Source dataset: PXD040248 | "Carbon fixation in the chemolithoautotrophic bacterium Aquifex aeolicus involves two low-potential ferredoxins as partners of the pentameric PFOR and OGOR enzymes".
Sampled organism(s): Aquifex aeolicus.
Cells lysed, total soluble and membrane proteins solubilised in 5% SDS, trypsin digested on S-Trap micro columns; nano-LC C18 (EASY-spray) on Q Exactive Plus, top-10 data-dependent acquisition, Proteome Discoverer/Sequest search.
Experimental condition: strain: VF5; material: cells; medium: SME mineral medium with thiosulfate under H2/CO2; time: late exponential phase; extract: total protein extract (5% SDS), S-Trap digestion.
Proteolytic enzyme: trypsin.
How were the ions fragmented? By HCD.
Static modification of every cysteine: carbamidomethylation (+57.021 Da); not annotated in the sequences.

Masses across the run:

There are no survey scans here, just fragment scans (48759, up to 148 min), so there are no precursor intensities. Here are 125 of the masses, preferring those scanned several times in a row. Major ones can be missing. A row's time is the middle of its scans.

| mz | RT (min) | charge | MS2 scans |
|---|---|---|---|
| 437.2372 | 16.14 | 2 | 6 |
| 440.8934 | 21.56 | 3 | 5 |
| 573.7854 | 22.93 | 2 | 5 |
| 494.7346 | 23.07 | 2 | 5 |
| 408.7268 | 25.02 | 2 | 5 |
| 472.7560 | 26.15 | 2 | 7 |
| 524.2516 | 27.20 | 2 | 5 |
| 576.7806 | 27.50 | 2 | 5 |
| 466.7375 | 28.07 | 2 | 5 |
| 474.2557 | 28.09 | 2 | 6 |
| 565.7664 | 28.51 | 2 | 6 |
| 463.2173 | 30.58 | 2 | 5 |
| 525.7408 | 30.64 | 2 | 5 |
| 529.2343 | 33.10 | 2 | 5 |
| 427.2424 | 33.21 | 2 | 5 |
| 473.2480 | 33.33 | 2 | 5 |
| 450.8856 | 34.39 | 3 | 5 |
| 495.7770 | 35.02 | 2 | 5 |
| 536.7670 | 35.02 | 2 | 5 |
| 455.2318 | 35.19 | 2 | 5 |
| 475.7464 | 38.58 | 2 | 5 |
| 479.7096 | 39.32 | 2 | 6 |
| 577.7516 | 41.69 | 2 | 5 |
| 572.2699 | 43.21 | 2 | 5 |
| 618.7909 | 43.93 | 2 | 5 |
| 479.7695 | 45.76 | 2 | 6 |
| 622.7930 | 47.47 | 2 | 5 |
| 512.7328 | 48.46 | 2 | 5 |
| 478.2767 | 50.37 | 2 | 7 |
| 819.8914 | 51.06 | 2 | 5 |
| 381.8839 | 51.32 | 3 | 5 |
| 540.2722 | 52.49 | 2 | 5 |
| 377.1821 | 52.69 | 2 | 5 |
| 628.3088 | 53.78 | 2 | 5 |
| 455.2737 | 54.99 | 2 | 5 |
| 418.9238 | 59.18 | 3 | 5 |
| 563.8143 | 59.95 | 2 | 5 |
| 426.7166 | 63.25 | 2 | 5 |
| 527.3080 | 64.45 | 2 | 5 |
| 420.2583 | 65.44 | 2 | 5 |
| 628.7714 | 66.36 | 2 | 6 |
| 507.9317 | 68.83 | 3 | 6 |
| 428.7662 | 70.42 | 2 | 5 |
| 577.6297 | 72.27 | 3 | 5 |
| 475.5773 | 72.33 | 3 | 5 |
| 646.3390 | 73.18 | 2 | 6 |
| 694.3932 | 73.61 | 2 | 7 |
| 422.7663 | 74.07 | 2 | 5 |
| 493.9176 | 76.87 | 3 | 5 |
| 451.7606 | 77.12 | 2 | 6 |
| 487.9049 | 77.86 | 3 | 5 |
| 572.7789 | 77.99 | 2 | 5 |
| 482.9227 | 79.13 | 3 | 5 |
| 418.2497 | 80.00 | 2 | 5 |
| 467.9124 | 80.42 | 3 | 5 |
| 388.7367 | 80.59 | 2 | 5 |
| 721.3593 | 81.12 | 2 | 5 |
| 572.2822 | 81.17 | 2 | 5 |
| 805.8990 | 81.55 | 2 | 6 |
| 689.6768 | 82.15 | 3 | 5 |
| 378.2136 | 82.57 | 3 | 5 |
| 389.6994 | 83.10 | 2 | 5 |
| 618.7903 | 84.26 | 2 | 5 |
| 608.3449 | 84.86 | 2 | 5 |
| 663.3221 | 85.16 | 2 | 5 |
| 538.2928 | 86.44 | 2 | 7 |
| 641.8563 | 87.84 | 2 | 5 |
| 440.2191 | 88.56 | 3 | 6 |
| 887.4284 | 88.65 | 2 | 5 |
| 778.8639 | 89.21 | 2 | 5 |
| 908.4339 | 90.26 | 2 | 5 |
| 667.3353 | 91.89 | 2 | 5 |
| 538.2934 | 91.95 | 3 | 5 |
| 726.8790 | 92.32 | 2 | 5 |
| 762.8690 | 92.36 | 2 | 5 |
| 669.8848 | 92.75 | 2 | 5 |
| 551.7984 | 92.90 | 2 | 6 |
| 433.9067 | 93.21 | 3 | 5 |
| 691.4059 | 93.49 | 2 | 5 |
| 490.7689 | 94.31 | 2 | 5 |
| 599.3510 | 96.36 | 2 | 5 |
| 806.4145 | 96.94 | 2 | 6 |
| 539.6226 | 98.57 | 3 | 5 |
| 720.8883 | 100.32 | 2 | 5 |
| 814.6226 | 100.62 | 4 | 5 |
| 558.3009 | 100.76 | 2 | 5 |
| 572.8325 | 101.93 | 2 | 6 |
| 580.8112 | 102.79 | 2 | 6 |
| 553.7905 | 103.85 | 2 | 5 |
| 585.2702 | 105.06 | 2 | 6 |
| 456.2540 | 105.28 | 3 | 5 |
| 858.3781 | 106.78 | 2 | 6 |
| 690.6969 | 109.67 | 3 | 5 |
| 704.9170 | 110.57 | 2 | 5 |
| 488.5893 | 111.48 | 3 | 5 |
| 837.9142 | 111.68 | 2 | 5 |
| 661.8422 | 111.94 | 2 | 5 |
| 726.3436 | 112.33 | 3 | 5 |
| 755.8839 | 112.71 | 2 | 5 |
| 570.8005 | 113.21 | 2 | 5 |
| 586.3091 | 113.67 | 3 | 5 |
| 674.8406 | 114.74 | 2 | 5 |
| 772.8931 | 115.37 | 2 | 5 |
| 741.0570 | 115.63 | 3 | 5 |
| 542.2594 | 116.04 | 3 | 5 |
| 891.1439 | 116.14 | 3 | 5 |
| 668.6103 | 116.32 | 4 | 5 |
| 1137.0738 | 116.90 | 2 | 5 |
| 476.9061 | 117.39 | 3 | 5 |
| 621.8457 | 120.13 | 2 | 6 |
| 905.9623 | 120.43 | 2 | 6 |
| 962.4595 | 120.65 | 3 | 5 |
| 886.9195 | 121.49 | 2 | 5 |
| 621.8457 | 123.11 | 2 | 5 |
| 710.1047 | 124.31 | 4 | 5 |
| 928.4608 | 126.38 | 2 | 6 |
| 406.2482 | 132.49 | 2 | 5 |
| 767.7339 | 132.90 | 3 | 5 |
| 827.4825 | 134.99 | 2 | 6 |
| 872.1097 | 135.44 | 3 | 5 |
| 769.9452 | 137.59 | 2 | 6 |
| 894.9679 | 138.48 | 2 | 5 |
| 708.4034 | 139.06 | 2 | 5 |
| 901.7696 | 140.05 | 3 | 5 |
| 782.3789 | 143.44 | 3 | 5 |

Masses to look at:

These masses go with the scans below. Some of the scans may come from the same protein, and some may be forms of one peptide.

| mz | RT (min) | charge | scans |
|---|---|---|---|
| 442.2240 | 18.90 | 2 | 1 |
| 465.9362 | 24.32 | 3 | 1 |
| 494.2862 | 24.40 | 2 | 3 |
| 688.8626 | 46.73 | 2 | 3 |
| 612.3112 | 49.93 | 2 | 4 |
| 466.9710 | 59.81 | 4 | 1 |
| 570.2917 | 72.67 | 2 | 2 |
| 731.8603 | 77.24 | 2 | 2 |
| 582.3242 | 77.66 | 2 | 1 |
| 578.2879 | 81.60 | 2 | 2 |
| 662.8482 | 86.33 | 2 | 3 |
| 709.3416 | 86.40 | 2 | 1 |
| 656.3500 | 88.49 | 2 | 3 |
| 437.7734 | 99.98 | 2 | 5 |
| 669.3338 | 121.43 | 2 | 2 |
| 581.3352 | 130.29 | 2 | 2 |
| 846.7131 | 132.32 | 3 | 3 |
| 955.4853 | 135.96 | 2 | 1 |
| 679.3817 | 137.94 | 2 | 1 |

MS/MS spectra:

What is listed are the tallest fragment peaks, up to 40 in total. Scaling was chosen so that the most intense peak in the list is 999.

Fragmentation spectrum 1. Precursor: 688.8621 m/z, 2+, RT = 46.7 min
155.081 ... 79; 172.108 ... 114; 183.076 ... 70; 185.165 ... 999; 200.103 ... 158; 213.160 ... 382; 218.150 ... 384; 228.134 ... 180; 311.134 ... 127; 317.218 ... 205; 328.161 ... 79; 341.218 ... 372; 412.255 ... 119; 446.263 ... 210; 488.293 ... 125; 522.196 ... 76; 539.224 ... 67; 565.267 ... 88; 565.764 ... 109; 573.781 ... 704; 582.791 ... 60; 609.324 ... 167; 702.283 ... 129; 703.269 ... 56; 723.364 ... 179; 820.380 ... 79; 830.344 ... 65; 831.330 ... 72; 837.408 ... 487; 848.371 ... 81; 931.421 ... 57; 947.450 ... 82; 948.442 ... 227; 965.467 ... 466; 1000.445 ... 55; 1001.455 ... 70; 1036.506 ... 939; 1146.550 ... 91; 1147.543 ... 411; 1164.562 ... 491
Peptide call: LVQAQNNYEVAK (99%)
Protein: Outer membrane efflux protein (aq_699, O66918)
Fragment annotation: {"185.165": "a2", "1036.506": "y9", "573.781": "y10-H2O^2+", "1164.562": "y10", "837.408": "y7", "965.467": "y8", "1147.543": "y10-NH3", "218.150": "y2", "213.160": "b2", "341.218": "b3", "948.442": "y8-NH3", "446.263": "y4", "317.218": "y3", "228.134": "VQ internal", "723.364": "y6", "609.324": "y5", "200.103": "QA internal", "412.255": "b4", "172.108": "QA-CO internal", "1146.550": "y10-H2O", "947.450": "y8-H2O", "820.380": "y7-NH3", "328.161": "QAQ internal", "582.791": "y10^2+"}

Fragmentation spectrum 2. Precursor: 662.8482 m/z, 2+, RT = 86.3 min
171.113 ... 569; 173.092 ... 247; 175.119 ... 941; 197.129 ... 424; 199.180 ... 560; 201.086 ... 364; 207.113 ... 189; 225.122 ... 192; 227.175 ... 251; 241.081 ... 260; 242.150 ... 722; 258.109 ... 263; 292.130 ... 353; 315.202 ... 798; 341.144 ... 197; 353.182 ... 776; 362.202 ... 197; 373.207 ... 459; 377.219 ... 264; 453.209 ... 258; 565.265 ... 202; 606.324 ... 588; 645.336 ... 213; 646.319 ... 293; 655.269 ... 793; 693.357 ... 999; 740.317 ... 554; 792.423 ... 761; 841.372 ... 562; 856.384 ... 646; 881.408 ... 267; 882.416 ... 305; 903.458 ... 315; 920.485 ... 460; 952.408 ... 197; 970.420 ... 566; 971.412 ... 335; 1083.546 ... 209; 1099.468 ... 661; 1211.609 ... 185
Peptide call: LGAYQVSPFSQK (99%)
Protein: Uncharacterized protein aq_2168 (aq_2168, O67918)
Fragment annotation: {"693.357": "y6", "792.423": "y7", "242.150": "b3", "606.324": "y5", "171.113": "b2", "920.485": "y8", "292.130": "GAY internal", "903.458": "y8-NH3", "1083.546": "y9", "362.202": "y3", "1211.609": "y11"}

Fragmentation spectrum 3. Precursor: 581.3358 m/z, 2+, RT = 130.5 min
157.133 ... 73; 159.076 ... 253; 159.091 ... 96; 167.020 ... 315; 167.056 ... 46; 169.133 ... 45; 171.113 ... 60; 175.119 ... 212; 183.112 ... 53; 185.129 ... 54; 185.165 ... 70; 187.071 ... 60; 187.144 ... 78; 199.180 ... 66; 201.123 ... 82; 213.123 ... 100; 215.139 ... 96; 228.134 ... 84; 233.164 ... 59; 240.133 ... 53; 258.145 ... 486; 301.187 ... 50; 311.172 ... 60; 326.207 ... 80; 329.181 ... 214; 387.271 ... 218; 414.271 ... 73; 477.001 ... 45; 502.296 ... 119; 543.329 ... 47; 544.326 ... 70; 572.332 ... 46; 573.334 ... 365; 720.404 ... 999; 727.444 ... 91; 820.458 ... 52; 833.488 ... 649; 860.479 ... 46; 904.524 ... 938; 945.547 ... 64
Peptide call: TGVALFADVLR (99%)
Protein: Outer membrane efflux protein (aq_699, O66918)
Fragment annotation: {"720.404": "y6", "904.524": "y8", "833.488": "y7", "258.145": "b3", "573.334": "y5", "159.076": "b2", "387.271": "y3", "329.181": "b4", "175.119": "y1", "502.296": "y4", "228.134": "GVA internal", "157.133": "AL-CO internal", "311.172": "b4-H2O", "171.113": "VA internal", "187.071": "AD internal", "185.129": "AL internal", "240.133": "b3-H2O", "301.187": "a4", "572.332": "prec-H2O^2+"}

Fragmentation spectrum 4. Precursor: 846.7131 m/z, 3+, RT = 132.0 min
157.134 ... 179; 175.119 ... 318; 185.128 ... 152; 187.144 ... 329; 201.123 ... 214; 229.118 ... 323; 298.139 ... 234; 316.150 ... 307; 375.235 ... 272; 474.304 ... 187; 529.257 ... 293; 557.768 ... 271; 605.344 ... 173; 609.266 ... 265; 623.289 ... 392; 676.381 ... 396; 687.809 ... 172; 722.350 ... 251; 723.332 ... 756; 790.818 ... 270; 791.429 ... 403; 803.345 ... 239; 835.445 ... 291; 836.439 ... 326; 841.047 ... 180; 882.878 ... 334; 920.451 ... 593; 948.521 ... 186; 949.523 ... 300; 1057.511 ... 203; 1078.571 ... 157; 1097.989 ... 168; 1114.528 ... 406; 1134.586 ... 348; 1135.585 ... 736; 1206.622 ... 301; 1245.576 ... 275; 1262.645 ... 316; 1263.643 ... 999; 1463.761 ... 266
Peptide call: unidentified

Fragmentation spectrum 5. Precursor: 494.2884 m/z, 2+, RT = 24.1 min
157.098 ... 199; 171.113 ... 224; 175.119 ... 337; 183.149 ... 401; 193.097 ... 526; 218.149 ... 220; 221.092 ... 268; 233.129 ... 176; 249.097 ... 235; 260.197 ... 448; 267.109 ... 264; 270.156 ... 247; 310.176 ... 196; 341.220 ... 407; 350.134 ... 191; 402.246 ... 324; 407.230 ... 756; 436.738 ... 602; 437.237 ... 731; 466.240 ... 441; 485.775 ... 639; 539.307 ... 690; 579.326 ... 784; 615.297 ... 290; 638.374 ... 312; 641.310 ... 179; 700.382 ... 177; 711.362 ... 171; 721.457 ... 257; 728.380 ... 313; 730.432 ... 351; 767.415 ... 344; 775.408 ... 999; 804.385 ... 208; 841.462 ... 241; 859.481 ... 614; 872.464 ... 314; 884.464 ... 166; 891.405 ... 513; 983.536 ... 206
Peptide call: KEEEVILK (99%)
Protein: Outer membrane efflux protein (aq_699, O66918)
Fragment annotation: {"485.775": "prec-NH3^2+", "859.481": "y7", "260.197": "y2", "730.432": "y6", "728.380": "b6", "615.297": "b5", "841.462": "b7", "700.382": "a6", "711.362": "b6-NH3"}
Probably mixed in: LPPRDPYK, charge 2, m/z 493.28; its peaks: y2 310.176, y3 407.230, b5 579.326, y6 775.408, y7 872.464

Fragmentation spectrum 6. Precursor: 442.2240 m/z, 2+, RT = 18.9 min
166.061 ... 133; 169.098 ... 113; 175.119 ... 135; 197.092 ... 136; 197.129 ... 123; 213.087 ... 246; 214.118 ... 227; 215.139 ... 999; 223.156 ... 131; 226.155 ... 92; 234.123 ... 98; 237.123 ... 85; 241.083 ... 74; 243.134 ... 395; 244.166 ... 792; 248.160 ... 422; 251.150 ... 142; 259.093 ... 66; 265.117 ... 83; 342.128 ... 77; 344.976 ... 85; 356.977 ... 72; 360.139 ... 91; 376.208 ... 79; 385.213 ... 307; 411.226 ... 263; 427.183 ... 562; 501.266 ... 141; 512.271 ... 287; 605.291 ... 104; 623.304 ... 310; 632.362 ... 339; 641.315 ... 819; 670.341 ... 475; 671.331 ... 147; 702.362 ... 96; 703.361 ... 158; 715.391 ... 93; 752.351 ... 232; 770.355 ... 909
Peptide call: LEETYTK (99%)
Protein: Outer membrane efflux protein (aq_699, O66918)
Fragment annotation: {"215.139": "a2", "770.355": "y6", "641.315": "y5", "248.160": "y2", "243.134": "b2", "623.304": "y5-H2O", "512.271": "y4", "411.226": "y3", "752.351": "y6-H2O", "360.139": "EET internal", "237.123": "TY-CO internal", "265.117": "TY internal", "342.128": "EET-H2O internal", "241.083": "EE-H2O internal", "259.093": "EE internal"}

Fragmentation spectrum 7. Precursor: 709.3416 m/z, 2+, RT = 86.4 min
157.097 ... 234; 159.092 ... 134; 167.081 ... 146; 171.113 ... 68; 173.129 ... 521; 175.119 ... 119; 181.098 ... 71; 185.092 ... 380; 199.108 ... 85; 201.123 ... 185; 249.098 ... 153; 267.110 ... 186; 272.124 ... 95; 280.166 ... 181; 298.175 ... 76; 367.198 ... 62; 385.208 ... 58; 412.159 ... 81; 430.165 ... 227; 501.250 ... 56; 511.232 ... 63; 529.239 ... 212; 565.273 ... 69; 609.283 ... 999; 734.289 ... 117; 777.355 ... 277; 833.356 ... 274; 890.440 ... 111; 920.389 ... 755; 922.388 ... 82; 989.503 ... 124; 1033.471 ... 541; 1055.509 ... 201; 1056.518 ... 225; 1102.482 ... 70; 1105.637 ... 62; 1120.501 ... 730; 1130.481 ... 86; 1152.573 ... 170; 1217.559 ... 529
Peptide call: unassigned

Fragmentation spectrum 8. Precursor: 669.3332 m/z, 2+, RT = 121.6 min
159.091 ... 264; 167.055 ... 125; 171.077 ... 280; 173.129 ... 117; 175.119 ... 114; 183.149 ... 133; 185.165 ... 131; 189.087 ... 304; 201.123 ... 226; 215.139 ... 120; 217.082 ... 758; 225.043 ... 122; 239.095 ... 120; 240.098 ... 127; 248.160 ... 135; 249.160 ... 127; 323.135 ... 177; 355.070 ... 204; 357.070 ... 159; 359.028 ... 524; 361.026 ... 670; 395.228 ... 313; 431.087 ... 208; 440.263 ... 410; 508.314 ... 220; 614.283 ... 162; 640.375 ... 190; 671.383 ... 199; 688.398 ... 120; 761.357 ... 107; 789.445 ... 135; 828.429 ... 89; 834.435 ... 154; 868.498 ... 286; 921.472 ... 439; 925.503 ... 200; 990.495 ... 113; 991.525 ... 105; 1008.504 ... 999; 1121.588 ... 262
Peptide call: TDISSYYLFTK (99%)
Protein: Outer membrane efflux protein (aq_699, O66918)
Fragment annotation: {"1008.504": "y8", "217.082": "b2", "921.472": "y7", "395.228": "y3", "189.087": "a2", "1121.588": "y9", "201.123": "IS internal", "508.314": "y4", "834.435": "y6", "248.160": "y2", "173.129": "IS-CO internal", "990.495": "y8-H2O"}

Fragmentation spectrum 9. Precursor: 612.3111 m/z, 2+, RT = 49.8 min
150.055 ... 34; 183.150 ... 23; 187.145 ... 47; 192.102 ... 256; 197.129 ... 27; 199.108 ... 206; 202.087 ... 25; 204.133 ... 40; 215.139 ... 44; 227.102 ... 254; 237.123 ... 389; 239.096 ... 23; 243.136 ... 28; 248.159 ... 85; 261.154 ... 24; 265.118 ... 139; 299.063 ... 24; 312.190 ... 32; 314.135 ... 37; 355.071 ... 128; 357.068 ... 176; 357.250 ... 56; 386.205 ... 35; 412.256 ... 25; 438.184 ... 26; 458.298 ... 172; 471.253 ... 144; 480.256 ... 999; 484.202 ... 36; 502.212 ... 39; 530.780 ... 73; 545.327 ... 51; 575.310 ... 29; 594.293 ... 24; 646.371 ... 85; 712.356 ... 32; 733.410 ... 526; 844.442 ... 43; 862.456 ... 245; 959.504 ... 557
Peptide call: YTPESTSPLTK (99%)
Protein: Uncharacterized protein aq_2168 (aq_2168, O67918)
Fragment annotation: {"480.256": "y9^2+", "959.504": "y9", "733.410": "y7", "237.123": "a2", "227.102": "PE internal", "862.456": "y8", "199.108": "TP internal", "458.298": "y4", "471.253": "y9-H2O^2+", "265.118": "b2", "646.371": "y6", "248.159": "y2", "530.780": "y10^2+", "545.327": "y5", "187.145": "LT-CO internal", "215.139": "LT internal", "844.442": "y8-H2O", "502.212": "PESTS internal", "314.135": "PES internal", "312.190": "PLT internal", "197.129": "LT-H2O internal"}

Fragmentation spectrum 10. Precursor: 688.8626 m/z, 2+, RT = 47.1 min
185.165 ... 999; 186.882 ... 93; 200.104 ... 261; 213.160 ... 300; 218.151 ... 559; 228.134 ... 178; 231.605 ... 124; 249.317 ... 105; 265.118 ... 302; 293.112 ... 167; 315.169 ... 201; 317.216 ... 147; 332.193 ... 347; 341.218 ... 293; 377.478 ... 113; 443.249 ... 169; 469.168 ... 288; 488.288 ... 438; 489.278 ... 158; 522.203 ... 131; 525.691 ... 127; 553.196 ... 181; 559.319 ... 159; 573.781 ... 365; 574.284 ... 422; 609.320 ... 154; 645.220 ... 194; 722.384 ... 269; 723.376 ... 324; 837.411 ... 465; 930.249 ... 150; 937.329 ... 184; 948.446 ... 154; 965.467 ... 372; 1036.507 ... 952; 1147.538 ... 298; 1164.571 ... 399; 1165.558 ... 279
Same precursor as scan 1 and at about the same time. Shared peaks include that scan's y2, y3, y5, y6, y7, y8, y9 and y10.
Peptide call: LVQAQNNYEVAK (99%)
Protein: Outer membrane efflux protein (aq_699, O66918)
Fragment annotation: {"185.165": "a2", "1036.507": "y9", "218.151": "y2", "837.411": "y7", "574.284": "y10-NH3^2+", "1164.571": "y10", "965.467": "y8", "573.781": "y10-H2O^2+", "723.376": "y6", "265.118": "YE-CO internal", "213.160": "b2", "1147.538": "y10-NH3", "341.218": "b3", "200.104": "QA internal", "228.134": "VQ internal", "293.112": "YE internal", "609.320": "y5", "948.446": "y8-NH3", "317.216": "y3"}

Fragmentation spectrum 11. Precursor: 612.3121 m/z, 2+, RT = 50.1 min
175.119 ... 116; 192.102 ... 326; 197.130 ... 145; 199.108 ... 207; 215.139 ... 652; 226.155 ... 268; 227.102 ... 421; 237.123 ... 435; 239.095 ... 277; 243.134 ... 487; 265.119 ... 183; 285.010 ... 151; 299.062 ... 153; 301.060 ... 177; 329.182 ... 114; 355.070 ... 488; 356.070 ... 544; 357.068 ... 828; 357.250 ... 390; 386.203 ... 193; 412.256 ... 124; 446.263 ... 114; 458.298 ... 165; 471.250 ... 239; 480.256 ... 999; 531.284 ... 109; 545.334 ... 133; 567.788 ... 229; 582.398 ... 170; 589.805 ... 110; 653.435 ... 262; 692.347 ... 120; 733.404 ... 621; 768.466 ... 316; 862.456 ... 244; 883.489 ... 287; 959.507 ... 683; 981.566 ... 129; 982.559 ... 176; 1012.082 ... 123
The same precursor as scan 9 and at about the same time. The peaks in common include that scan's b2, y4, y5, y7, y8, y9 and y9^2+.
Peptide call: YTPESTSPLTK (99%)
Protein: Uncharacterized protein aq_2168 (aq_2168, O67918)
Fragment annotation: {"480.256": "y9^2+", "959.507": "y9", "733.404": "y7", "237.123": "a2", "862.456": "y8", "471.250": "y9-H2O^2+", "265.119": "b2", "458.298": "y4", "545.334": "y5"}

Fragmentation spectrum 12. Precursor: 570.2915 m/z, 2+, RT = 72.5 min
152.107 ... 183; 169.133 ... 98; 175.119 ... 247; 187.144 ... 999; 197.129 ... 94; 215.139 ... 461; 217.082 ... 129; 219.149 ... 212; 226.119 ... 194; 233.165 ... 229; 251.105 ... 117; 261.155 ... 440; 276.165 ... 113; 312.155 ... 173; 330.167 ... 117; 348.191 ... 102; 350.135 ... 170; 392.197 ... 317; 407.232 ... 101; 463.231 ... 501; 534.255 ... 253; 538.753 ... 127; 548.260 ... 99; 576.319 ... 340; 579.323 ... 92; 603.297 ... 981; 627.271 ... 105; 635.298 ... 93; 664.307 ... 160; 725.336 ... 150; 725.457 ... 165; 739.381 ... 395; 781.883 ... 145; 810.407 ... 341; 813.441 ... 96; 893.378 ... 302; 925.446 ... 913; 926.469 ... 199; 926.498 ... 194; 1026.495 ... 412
Peptide call: LTDAYLAMNK (99%)
Protein: CRISPR type III-associated protein domain-containing protein (aq_382, O66703)
Fragment annotation: {"187.144": "a2", "925.446": "y8", "463.231": "y4", "215.139": "b2", "261.155": "y2", "1026.495": "y9", "739.381": "y6", "576.319": "y5", "392.197": "y3", "312.155": "b3-H2O", "350.135": "DAY internal", "217.082": "TD internal", "330.167": "b3", "348.191": "AYL internal", "197.129": "b2-H2O"}

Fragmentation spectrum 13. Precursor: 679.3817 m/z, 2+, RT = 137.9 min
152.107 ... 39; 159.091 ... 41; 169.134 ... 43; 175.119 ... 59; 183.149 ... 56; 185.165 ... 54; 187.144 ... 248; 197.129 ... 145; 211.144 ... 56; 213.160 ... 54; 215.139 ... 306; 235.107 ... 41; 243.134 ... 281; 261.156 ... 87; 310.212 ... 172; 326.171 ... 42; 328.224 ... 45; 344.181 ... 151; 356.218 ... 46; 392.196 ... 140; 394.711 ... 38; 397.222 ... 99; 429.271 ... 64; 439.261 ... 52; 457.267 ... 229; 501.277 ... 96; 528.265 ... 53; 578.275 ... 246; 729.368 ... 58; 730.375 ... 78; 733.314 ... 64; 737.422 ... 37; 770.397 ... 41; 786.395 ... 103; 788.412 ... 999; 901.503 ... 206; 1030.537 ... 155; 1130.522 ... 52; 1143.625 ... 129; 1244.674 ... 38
Peptide call: LTLEIPIWMGGK (99%)
Protein: Outer membrane efflux protein (aq_699, O66918)
Fragment annotation: {"788.412": "y7", "215.139": "b2", "243.134": "LE internal", "187.144": "a2", "578.275": "y5", "457.267": "b4", "901.503": "y8", "310.212": "b3-H2O", "1030.537": "y9", "344.181": "TLE internal", "197.129": "b2-H2O", "392.196": "y4", "1143.625": "y10", "397.222": "PIW internal", "261.156": "y3", "429.271": "a4", "183.149": "IP-CO internal", "211.144": "IP internal", "528.265": "PIWM internal", "356.218": "LEI internal", "328.224": "b3", "326.171": "TLE-H2O internal", "159.091": "imm(W)", "394.711": "y7^2+", "1244.674": "y11"}

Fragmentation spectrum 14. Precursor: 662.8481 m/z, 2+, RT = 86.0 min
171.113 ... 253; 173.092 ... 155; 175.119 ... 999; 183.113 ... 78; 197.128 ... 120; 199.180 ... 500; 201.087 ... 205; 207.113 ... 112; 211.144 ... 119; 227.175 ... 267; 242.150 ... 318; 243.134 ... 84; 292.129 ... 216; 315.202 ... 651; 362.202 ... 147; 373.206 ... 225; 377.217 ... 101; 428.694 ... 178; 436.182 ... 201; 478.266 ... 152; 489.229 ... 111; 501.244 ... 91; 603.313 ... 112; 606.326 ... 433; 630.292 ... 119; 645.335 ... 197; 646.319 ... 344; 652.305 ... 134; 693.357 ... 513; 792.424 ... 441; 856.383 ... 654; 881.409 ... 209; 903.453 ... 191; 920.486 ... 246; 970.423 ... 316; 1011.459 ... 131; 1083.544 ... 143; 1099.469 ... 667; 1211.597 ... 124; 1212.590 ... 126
Same precursor as scan 2 and at about the same time. Shared peaks include that scan's b3, y3, y5, y6, y7, y8, y9 and y11.
Peptide call: LGAYQVSPFSQK (99%)
Protein: Uncharacterized protein aq_2168 (aq_2168, O67918)
Fragment annotation: {"693.357": "y6", "792.424": "y7", "606.326": "y5", "242.150": "b3", "171.113": "b2", "920.486": "y8", "292.129": "GAY internal", "903.453": "y8-NH3", "362.202": "y3", "1083.544": "y9", "1211.597": "y11"}

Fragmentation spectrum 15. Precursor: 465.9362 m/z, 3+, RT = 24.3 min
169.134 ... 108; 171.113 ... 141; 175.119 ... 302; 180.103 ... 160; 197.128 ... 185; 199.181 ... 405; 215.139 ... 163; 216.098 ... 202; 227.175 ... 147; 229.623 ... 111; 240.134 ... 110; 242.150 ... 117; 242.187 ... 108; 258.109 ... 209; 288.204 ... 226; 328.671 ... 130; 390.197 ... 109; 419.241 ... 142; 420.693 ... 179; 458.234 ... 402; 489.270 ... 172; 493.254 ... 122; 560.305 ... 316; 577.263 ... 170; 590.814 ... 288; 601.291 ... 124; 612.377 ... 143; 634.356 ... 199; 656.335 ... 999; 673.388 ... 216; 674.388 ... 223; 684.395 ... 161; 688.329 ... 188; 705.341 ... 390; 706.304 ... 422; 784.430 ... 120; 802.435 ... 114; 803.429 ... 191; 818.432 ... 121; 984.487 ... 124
Peptide call: KEAVALKPTPADR (90%)
Protein: Uncharacterized protein aq_2168 (aq_2168, O67918)
Fragment annotation: {"656.335": "y6", "458.234": "y4", "175.119": "y1", "634.356": "y12^2+", "612.377": "b6", "328.671": "y6^2+", "784.430": "y7", "242.150": "AVA internal", "229.623": "y4^2+", "240.134": "b2-H2O"}

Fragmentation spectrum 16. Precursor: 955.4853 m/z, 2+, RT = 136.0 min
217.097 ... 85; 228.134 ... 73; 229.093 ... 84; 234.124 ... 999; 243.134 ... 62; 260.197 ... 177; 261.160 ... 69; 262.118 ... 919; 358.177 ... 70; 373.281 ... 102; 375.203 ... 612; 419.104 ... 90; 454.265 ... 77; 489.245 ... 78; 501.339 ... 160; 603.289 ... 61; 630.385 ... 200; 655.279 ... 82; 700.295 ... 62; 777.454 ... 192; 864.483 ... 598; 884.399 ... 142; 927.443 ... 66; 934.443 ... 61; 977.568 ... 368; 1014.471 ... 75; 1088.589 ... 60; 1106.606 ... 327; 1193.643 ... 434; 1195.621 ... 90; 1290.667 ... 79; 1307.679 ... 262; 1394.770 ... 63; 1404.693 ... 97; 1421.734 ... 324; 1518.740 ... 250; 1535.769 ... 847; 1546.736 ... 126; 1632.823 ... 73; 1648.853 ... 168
Peptide call: NFINNNSELSFEQLLK (99%)
Protein: CRISPR type III-associated protein domain-containing protein (aq_382, O66703)
Fragment annotation: {"234.124": "a2", "262.118": "b2", "1535.769": "y13", "375.203": "b3", "864.483": "y7", "1193.643": "y10", "977.568": "y8", "1106.606": "y9", "1421.734": "y12", "1307.679": "y11", "1518.740": "y13-NH3", "630.385": "y5", "777.454": "y6", "260.197": "y2", "1648.853": "y14", "501.339": "y4", "373.281": "y3", "1404.693": "y12-NH3", "229.093": "NN internal", "1290.667": "y11-NH3", "489.245": "b4", "228.134": "IN internal", "358.177": "b3-NH3", "261.160": "FI internal", "243.134": "EL internal", "603.289": "b5", "1088.589": "y9-H2O"}

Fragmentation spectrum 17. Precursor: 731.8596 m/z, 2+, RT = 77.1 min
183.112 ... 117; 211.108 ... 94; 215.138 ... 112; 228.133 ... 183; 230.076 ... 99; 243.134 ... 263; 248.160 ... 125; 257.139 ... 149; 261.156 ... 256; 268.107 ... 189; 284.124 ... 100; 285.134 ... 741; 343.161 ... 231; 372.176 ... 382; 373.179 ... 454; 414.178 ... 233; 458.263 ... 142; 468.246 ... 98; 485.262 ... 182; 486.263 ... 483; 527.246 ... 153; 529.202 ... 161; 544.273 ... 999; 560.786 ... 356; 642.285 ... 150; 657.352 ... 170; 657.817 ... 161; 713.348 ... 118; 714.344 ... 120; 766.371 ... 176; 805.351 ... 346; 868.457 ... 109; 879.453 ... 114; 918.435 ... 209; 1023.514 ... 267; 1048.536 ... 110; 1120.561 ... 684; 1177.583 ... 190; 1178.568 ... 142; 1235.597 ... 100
Peptide call: LNDPGSIQNFETK (90%)
Protein: Outer membrane efflux protein (aq_699, O66918)
Fragment annotation: {"1120.561": "y10", "560.786": "y10^2+", "1023.514": "y9", "343.161": "b3", "228.133": "b2", "766.371": "y6", "248.160": "y2", "879.453": "y7", "1235.597": "y11", "211.108": "b2-NH3"}

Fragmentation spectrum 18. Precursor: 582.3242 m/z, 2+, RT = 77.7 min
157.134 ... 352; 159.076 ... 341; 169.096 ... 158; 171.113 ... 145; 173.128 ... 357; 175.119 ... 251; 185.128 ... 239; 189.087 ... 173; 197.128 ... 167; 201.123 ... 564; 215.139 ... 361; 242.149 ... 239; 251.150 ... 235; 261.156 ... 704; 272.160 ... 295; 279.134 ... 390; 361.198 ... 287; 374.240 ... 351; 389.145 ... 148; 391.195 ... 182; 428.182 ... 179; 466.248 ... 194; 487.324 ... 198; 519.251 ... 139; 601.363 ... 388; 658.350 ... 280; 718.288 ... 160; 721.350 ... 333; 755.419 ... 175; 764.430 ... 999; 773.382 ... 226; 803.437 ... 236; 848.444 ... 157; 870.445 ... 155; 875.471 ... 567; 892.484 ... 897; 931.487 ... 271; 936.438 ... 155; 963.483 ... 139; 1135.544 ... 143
Peptide call: TGIQYNLINK (99%)
Protein: Uncharacterized protein aq_2168 (aq_2168, O67918)
Fragment annotation: {"764.430": "y6", "892.484": "y7", "261.156": "y2", "875.471": "y7-NH3", "601.363": "y5", "374.240": "y3", "159.076": "b2", "272.160": "b3", "242.149": "IQ internal", "773.382": "b7-NH3", "487.324": "y4", "391.195": "YNL internal", "171.113": "GI internal"}

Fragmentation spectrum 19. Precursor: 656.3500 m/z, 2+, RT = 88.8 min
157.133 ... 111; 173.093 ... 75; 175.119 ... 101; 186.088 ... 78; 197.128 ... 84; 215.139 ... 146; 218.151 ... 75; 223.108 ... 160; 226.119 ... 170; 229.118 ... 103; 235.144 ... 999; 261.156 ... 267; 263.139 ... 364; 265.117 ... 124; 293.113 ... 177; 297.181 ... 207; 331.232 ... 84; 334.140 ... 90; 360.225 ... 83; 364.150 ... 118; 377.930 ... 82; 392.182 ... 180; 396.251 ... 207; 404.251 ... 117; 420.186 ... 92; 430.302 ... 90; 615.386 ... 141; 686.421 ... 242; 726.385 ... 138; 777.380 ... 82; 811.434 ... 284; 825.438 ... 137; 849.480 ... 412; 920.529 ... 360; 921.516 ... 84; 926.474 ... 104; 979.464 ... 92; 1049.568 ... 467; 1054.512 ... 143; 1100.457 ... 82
Peptide call: VYEAYANAVLAK (99%)
Protein: Outer membrane efflux protein (aq_699, O66918)
Fragment annotation: {"235.144": "a2", "1049.568": "y10", "849.480": "y8", "263.139": "b2", "920.529": "y9", "686.421": "y7", "392.182": "b3", "293.113": "YE internal", "615.386": "y6", "265.117": "YE-CO internal", "364.150": "YEA internal", "420.186": "AYAN internal", "430.302": "y4", "331.232": "y3", "186.088": "AN internal", "218.151": "y2"}

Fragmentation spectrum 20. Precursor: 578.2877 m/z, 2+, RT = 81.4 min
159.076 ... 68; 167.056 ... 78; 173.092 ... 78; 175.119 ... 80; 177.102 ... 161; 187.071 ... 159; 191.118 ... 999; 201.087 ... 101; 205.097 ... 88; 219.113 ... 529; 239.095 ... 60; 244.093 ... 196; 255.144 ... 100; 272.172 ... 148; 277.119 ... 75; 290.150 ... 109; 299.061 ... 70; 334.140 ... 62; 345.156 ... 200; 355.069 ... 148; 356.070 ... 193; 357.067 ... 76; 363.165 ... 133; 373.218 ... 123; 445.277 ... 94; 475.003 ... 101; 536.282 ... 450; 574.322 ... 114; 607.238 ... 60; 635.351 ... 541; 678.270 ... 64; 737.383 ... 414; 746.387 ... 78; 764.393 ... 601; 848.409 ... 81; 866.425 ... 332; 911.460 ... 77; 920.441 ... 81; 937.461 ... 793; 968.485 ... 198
Peptide call: AFAEYENALK (99%)
Protein: Outer membrane efflux protein (aq_699, O66918)
Fragment annotation: {"191.118": "a2", "937.461": "y8", "219.113": "b2", "737.383": "y6", "866.425": "y7", "574.322": "y5", "290.150": "b3", "201.087": "AE internal", "445.277": "y4", "848.409": "y7-H2O", "920.441": "y8-NH3", "173.092": "AE-CO internal"}
Probably mixed in: ADGFEVYTPR, charge 2, m/z 577.78; its peaks: y1 175.119, b2 187.071, b3 244.093, y2 272.172, y3 373.218, y4 536.282, y5 635.351, y6 764.393, y7 911.460, y8 968.485

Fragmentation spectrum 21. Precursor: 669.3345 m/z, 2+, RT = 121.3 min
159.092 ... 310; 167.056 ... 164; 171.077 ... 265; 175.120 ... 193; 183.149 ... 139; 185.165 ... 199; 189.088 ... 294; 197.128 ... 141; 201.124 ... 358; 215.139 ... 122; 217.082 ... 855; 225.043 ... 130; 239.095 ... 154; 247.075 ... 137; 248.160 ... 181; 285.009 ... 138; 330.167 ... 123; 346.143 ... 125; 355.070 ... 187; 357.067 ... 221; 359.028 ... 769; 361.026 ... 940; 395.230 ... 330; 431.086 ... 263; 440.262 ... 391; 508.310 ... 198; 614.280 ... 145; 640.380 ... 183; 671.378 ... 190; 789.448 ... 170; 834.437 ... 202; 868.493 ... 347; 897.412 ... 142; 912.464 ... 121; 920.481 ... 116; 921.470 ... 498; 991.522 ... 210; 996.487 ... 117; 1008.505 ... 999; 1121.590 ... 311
Same precursor as scan 8 and at about the same time. The peaks in common include that scan's b2, y2, y3, y4, y6, y7, y8 and y9.
Peptide call: TDISSYYLFTK (99%)
Protein: Outer membrane efflux protein (aq_699, O66918)
Fragment annotation: {"1008.505": "y8", "217.082": "b2", "921.470": "y7", "395.230": "y3", "1121.590": "y9", "189.088": "a2", "834.437": "y6", "508.310": "y4", "671.378": "y5", "248.160": "y2", "330.167": "b3"}

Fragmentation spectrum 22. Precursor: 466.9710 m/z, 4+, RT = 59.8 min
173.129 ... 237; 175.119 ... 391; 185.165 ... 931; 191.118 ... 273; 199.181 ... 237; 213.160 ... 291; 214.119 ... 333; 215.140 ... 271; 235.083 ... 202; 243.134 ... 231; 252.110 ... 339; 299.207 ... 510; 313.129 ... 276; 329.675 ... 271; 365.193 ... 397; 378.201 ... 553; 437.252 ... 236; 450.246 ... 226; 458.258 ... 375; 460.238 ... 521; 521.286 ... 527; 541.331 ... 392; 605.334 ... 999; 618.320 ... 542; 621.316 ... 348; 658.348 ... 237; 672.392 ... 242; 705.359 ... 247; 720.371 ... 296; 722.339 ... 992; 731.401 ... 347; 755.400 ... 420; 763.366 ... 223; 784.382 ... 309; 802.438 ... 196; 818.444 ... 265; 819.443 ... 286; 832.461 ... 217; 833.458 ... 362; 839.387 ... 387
Peptide call: INHLEDEEEPHAFAGR via the M+1 peak (90%)
Protein: Uncharacterized protein aq_2168 (aq_2168, O67918)
Fragment annotation: {"722.339": "b6", "378.201": "y7^2+", "521.286": "y5", "755.400": "y7", "365.193": "b3", "175.119": "y1", "329.675": "y6^2+", "658.348": "y6", "450.246": "y4"}

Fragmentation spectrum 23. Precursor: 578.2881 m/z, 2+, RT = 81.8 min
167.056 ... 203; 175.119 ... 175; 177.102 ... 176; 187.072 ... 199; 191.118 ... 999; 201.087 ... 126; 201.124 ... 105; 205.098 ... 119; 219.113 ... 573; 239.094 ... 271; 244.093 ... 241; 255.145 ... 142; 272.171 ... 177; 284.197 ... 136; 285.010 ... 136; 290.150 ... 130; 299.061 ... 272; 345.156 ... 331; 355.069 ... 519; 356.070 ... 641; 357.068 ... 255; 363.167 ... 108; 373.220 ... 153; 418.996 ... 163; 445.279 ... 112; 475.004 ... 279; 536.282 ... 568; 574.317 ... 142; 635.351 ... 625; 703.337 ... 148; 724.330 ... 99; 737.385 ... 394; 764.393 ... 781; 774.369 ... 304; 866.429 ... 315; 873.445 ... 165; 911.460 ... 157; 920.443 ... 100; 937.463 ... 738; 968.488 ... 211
Same precursor as scan 20 and at about the same time. Recurring here: that scan's b2, b3, y4, y5, y6, y7 and y8.
Peptide call: AFAEYENALK (99%)
Protein: Outer membrane efflux protein (aq_699, O66918)
Fragment annotation: {"191.118": "a2", "937.463": "y8", "219.113": "b2", "737.385": "y6", "866.429": "y7", "574.317": "y5", "290.150": "b3", "445.279": "y4", "920.443": "y8-NH3"}

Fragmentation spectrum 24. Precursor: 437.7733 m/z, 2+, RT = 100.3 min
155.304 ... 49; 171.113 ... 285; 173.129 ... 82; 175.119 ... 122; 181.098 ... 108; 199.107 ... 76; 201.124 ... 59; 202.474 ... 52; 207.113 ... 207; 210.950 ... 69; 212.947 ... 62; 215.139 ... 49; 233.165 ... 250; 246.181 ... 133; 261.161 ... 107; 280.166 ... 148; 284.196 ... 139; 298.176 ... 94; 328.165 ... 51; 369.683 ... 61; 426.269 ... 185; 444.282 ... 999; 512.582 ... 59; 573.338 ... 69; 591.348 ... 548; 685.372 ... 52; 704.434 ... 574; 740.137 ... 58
Peptide call: GLLFPTVK (99%)
Protein: Outer membrane efflux protein (aq_699, O66918)
Fragment annotation: {"444.282": "y4", "704.434": "y6", "591.348": "y5", "171.113": "b2", "233.165": "LF-CO internal", "426.269": "y4-H2O", "280.166": "PTV-H2O internal", "284.196": "b3", "246.181": "y2", "181.098": "PT-H2O internal", "261.161": "LF internal", "298.176": "PTV internal", "173.129": "TV-CO internal", "199.107": "PT internal", "573.338": "y5-H2O", "201.124": "TV internal"}

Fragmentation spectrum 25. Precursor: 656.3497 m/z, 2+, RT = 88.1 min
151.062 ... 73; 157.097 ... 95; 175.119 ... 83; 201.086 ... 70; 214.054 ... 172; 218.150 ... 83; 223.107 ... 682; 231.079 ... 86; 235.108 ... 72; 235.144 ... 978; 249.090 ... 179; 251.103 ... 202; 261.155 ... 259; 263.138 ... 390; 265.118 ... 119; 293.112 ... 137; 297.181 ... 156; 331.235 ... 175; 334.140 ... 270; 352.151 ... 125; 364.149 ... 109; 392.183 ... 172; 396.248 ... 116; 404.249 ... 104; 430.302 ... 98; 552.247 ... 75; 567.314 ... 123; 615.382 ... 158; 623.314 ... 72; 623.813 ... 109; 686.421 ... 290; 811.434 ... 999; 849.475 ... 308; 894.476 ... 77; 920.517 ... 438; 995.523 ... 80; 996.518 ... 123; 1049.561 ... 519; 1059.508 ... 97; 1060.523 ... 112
Same precursor as scan 19. The peaks in common include scan 19's y2, y3, y4, y6, y7, y8, y9 and y10.
Peptide call: VYEAYANAVLAK (99%)
Protein: Outer membrane efflux protein (aq_699, O66918)
Fragment annotation: {"235.144": "a2", "1049.561": "y10", "920.517": "y9", "263.138": "b2", "849.475": "y8", "686.421": "y7", "331.235": "y3", "392.183": "b3", "615.382": "y6", "293.112": "YE internal", "265.118": "YE-CO internal", "364.149": "YEA internal", "430.302": "y4", "218.150": "y2", "235.108": "AY internal", "201.086": "EA internal"}
Probably mixed in: SYTM[+15.9949]PFYSGIK, charge 2, m/z 655.31; its peaks: b2 251.103, b3 352.151, y4 404.249, y5 567.314, y7 811.434

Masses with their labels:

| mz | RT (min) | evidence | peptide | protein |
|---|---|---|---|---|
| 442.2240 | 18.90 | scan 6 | LEETYTK | Outer membrane efflux protein (O66918) |
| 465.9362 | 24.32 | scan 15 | KEAVALKPTPADR | aq_2168 |
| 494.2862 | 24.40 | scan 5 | KEEEVILK | Outer membrane efflux protein (O66918) |
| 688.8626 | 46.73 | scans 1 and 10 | LVQAQNNYEVAK | Outer membrane efflux protein (O66918) |
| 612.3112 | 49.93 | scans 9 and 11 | YTPESTSPLTK | aq_2168 |
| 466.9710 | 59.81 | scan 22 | INHLEDEEEPHAFAGR via the M+1 peak | aq_2168 |
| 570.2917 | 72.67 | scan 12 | LTDAYLAMNK | CRISPR type III-associated protein domain-containing protein (O66703) |
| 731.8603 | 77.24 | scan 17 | LNDPGSIQNFETK | Outer membrane efflux protein (O66918) |
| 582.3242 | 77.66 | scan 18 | TGIQYNLINK | aq_2168 |
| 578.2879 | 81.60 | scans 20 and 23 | AFAEYENALK | Outer membrane efflux protein (O66918) |
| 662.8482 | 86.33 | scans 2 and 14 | LGAYQVSPFSQK | aq_2168 |
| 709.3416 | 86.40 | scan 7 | unlabelled | - |
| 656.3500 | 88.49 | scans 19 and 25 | VYEAYANAVLAK | Outer membrane efflux protein (O66918) |
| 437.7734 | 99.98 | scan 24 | GLLFPTVK | Outer membrane efflux protein (O66918) |
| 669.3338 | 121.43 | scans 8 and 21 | TDISSYYLFTK | Outer membrane efflux protein (O66918) |
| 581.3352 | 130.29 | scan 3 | TGVALFADVLR | Outer membrane efflux protein (O66918) |
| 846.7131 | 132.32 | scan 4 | unlabelled | - |
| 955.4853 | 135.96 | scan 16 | NFINNNSELSFEQLLK | CRISPR type III-associated protein domain-containing protein (O66703) |
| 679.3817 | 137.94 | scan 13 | LTLEIPIWMGGK | Outer membrane efflux protein (O66918) |

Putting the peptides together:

- Scans 1, 3, 5, 6, 8, 10, 13, 17, 19, 20, 21, 23, 24 and 25: 10 peptides of Outer membrane efflux protein (aq_699, O66918). These scans cover residues 53-78, 94-118, 140-159, 185-195, 207-218 and 354-363 of its 437 residues.
- Scans 2, 9, 11, 14, 15, 18 and 22: 5 peptides of Uncharacterized protein aq_2168 (aq_2168, O67918). These scans cover residues 57-69, 81-92, 309-324, 360-370 and 389-398 of its 469 residues.
- Scans 12 and 16: 2 peptides of CRISPR type III-associated protein domain-containing protein (aq_382, O66703). These scans cover residues 83-92 and 274-289 of its 295 residues.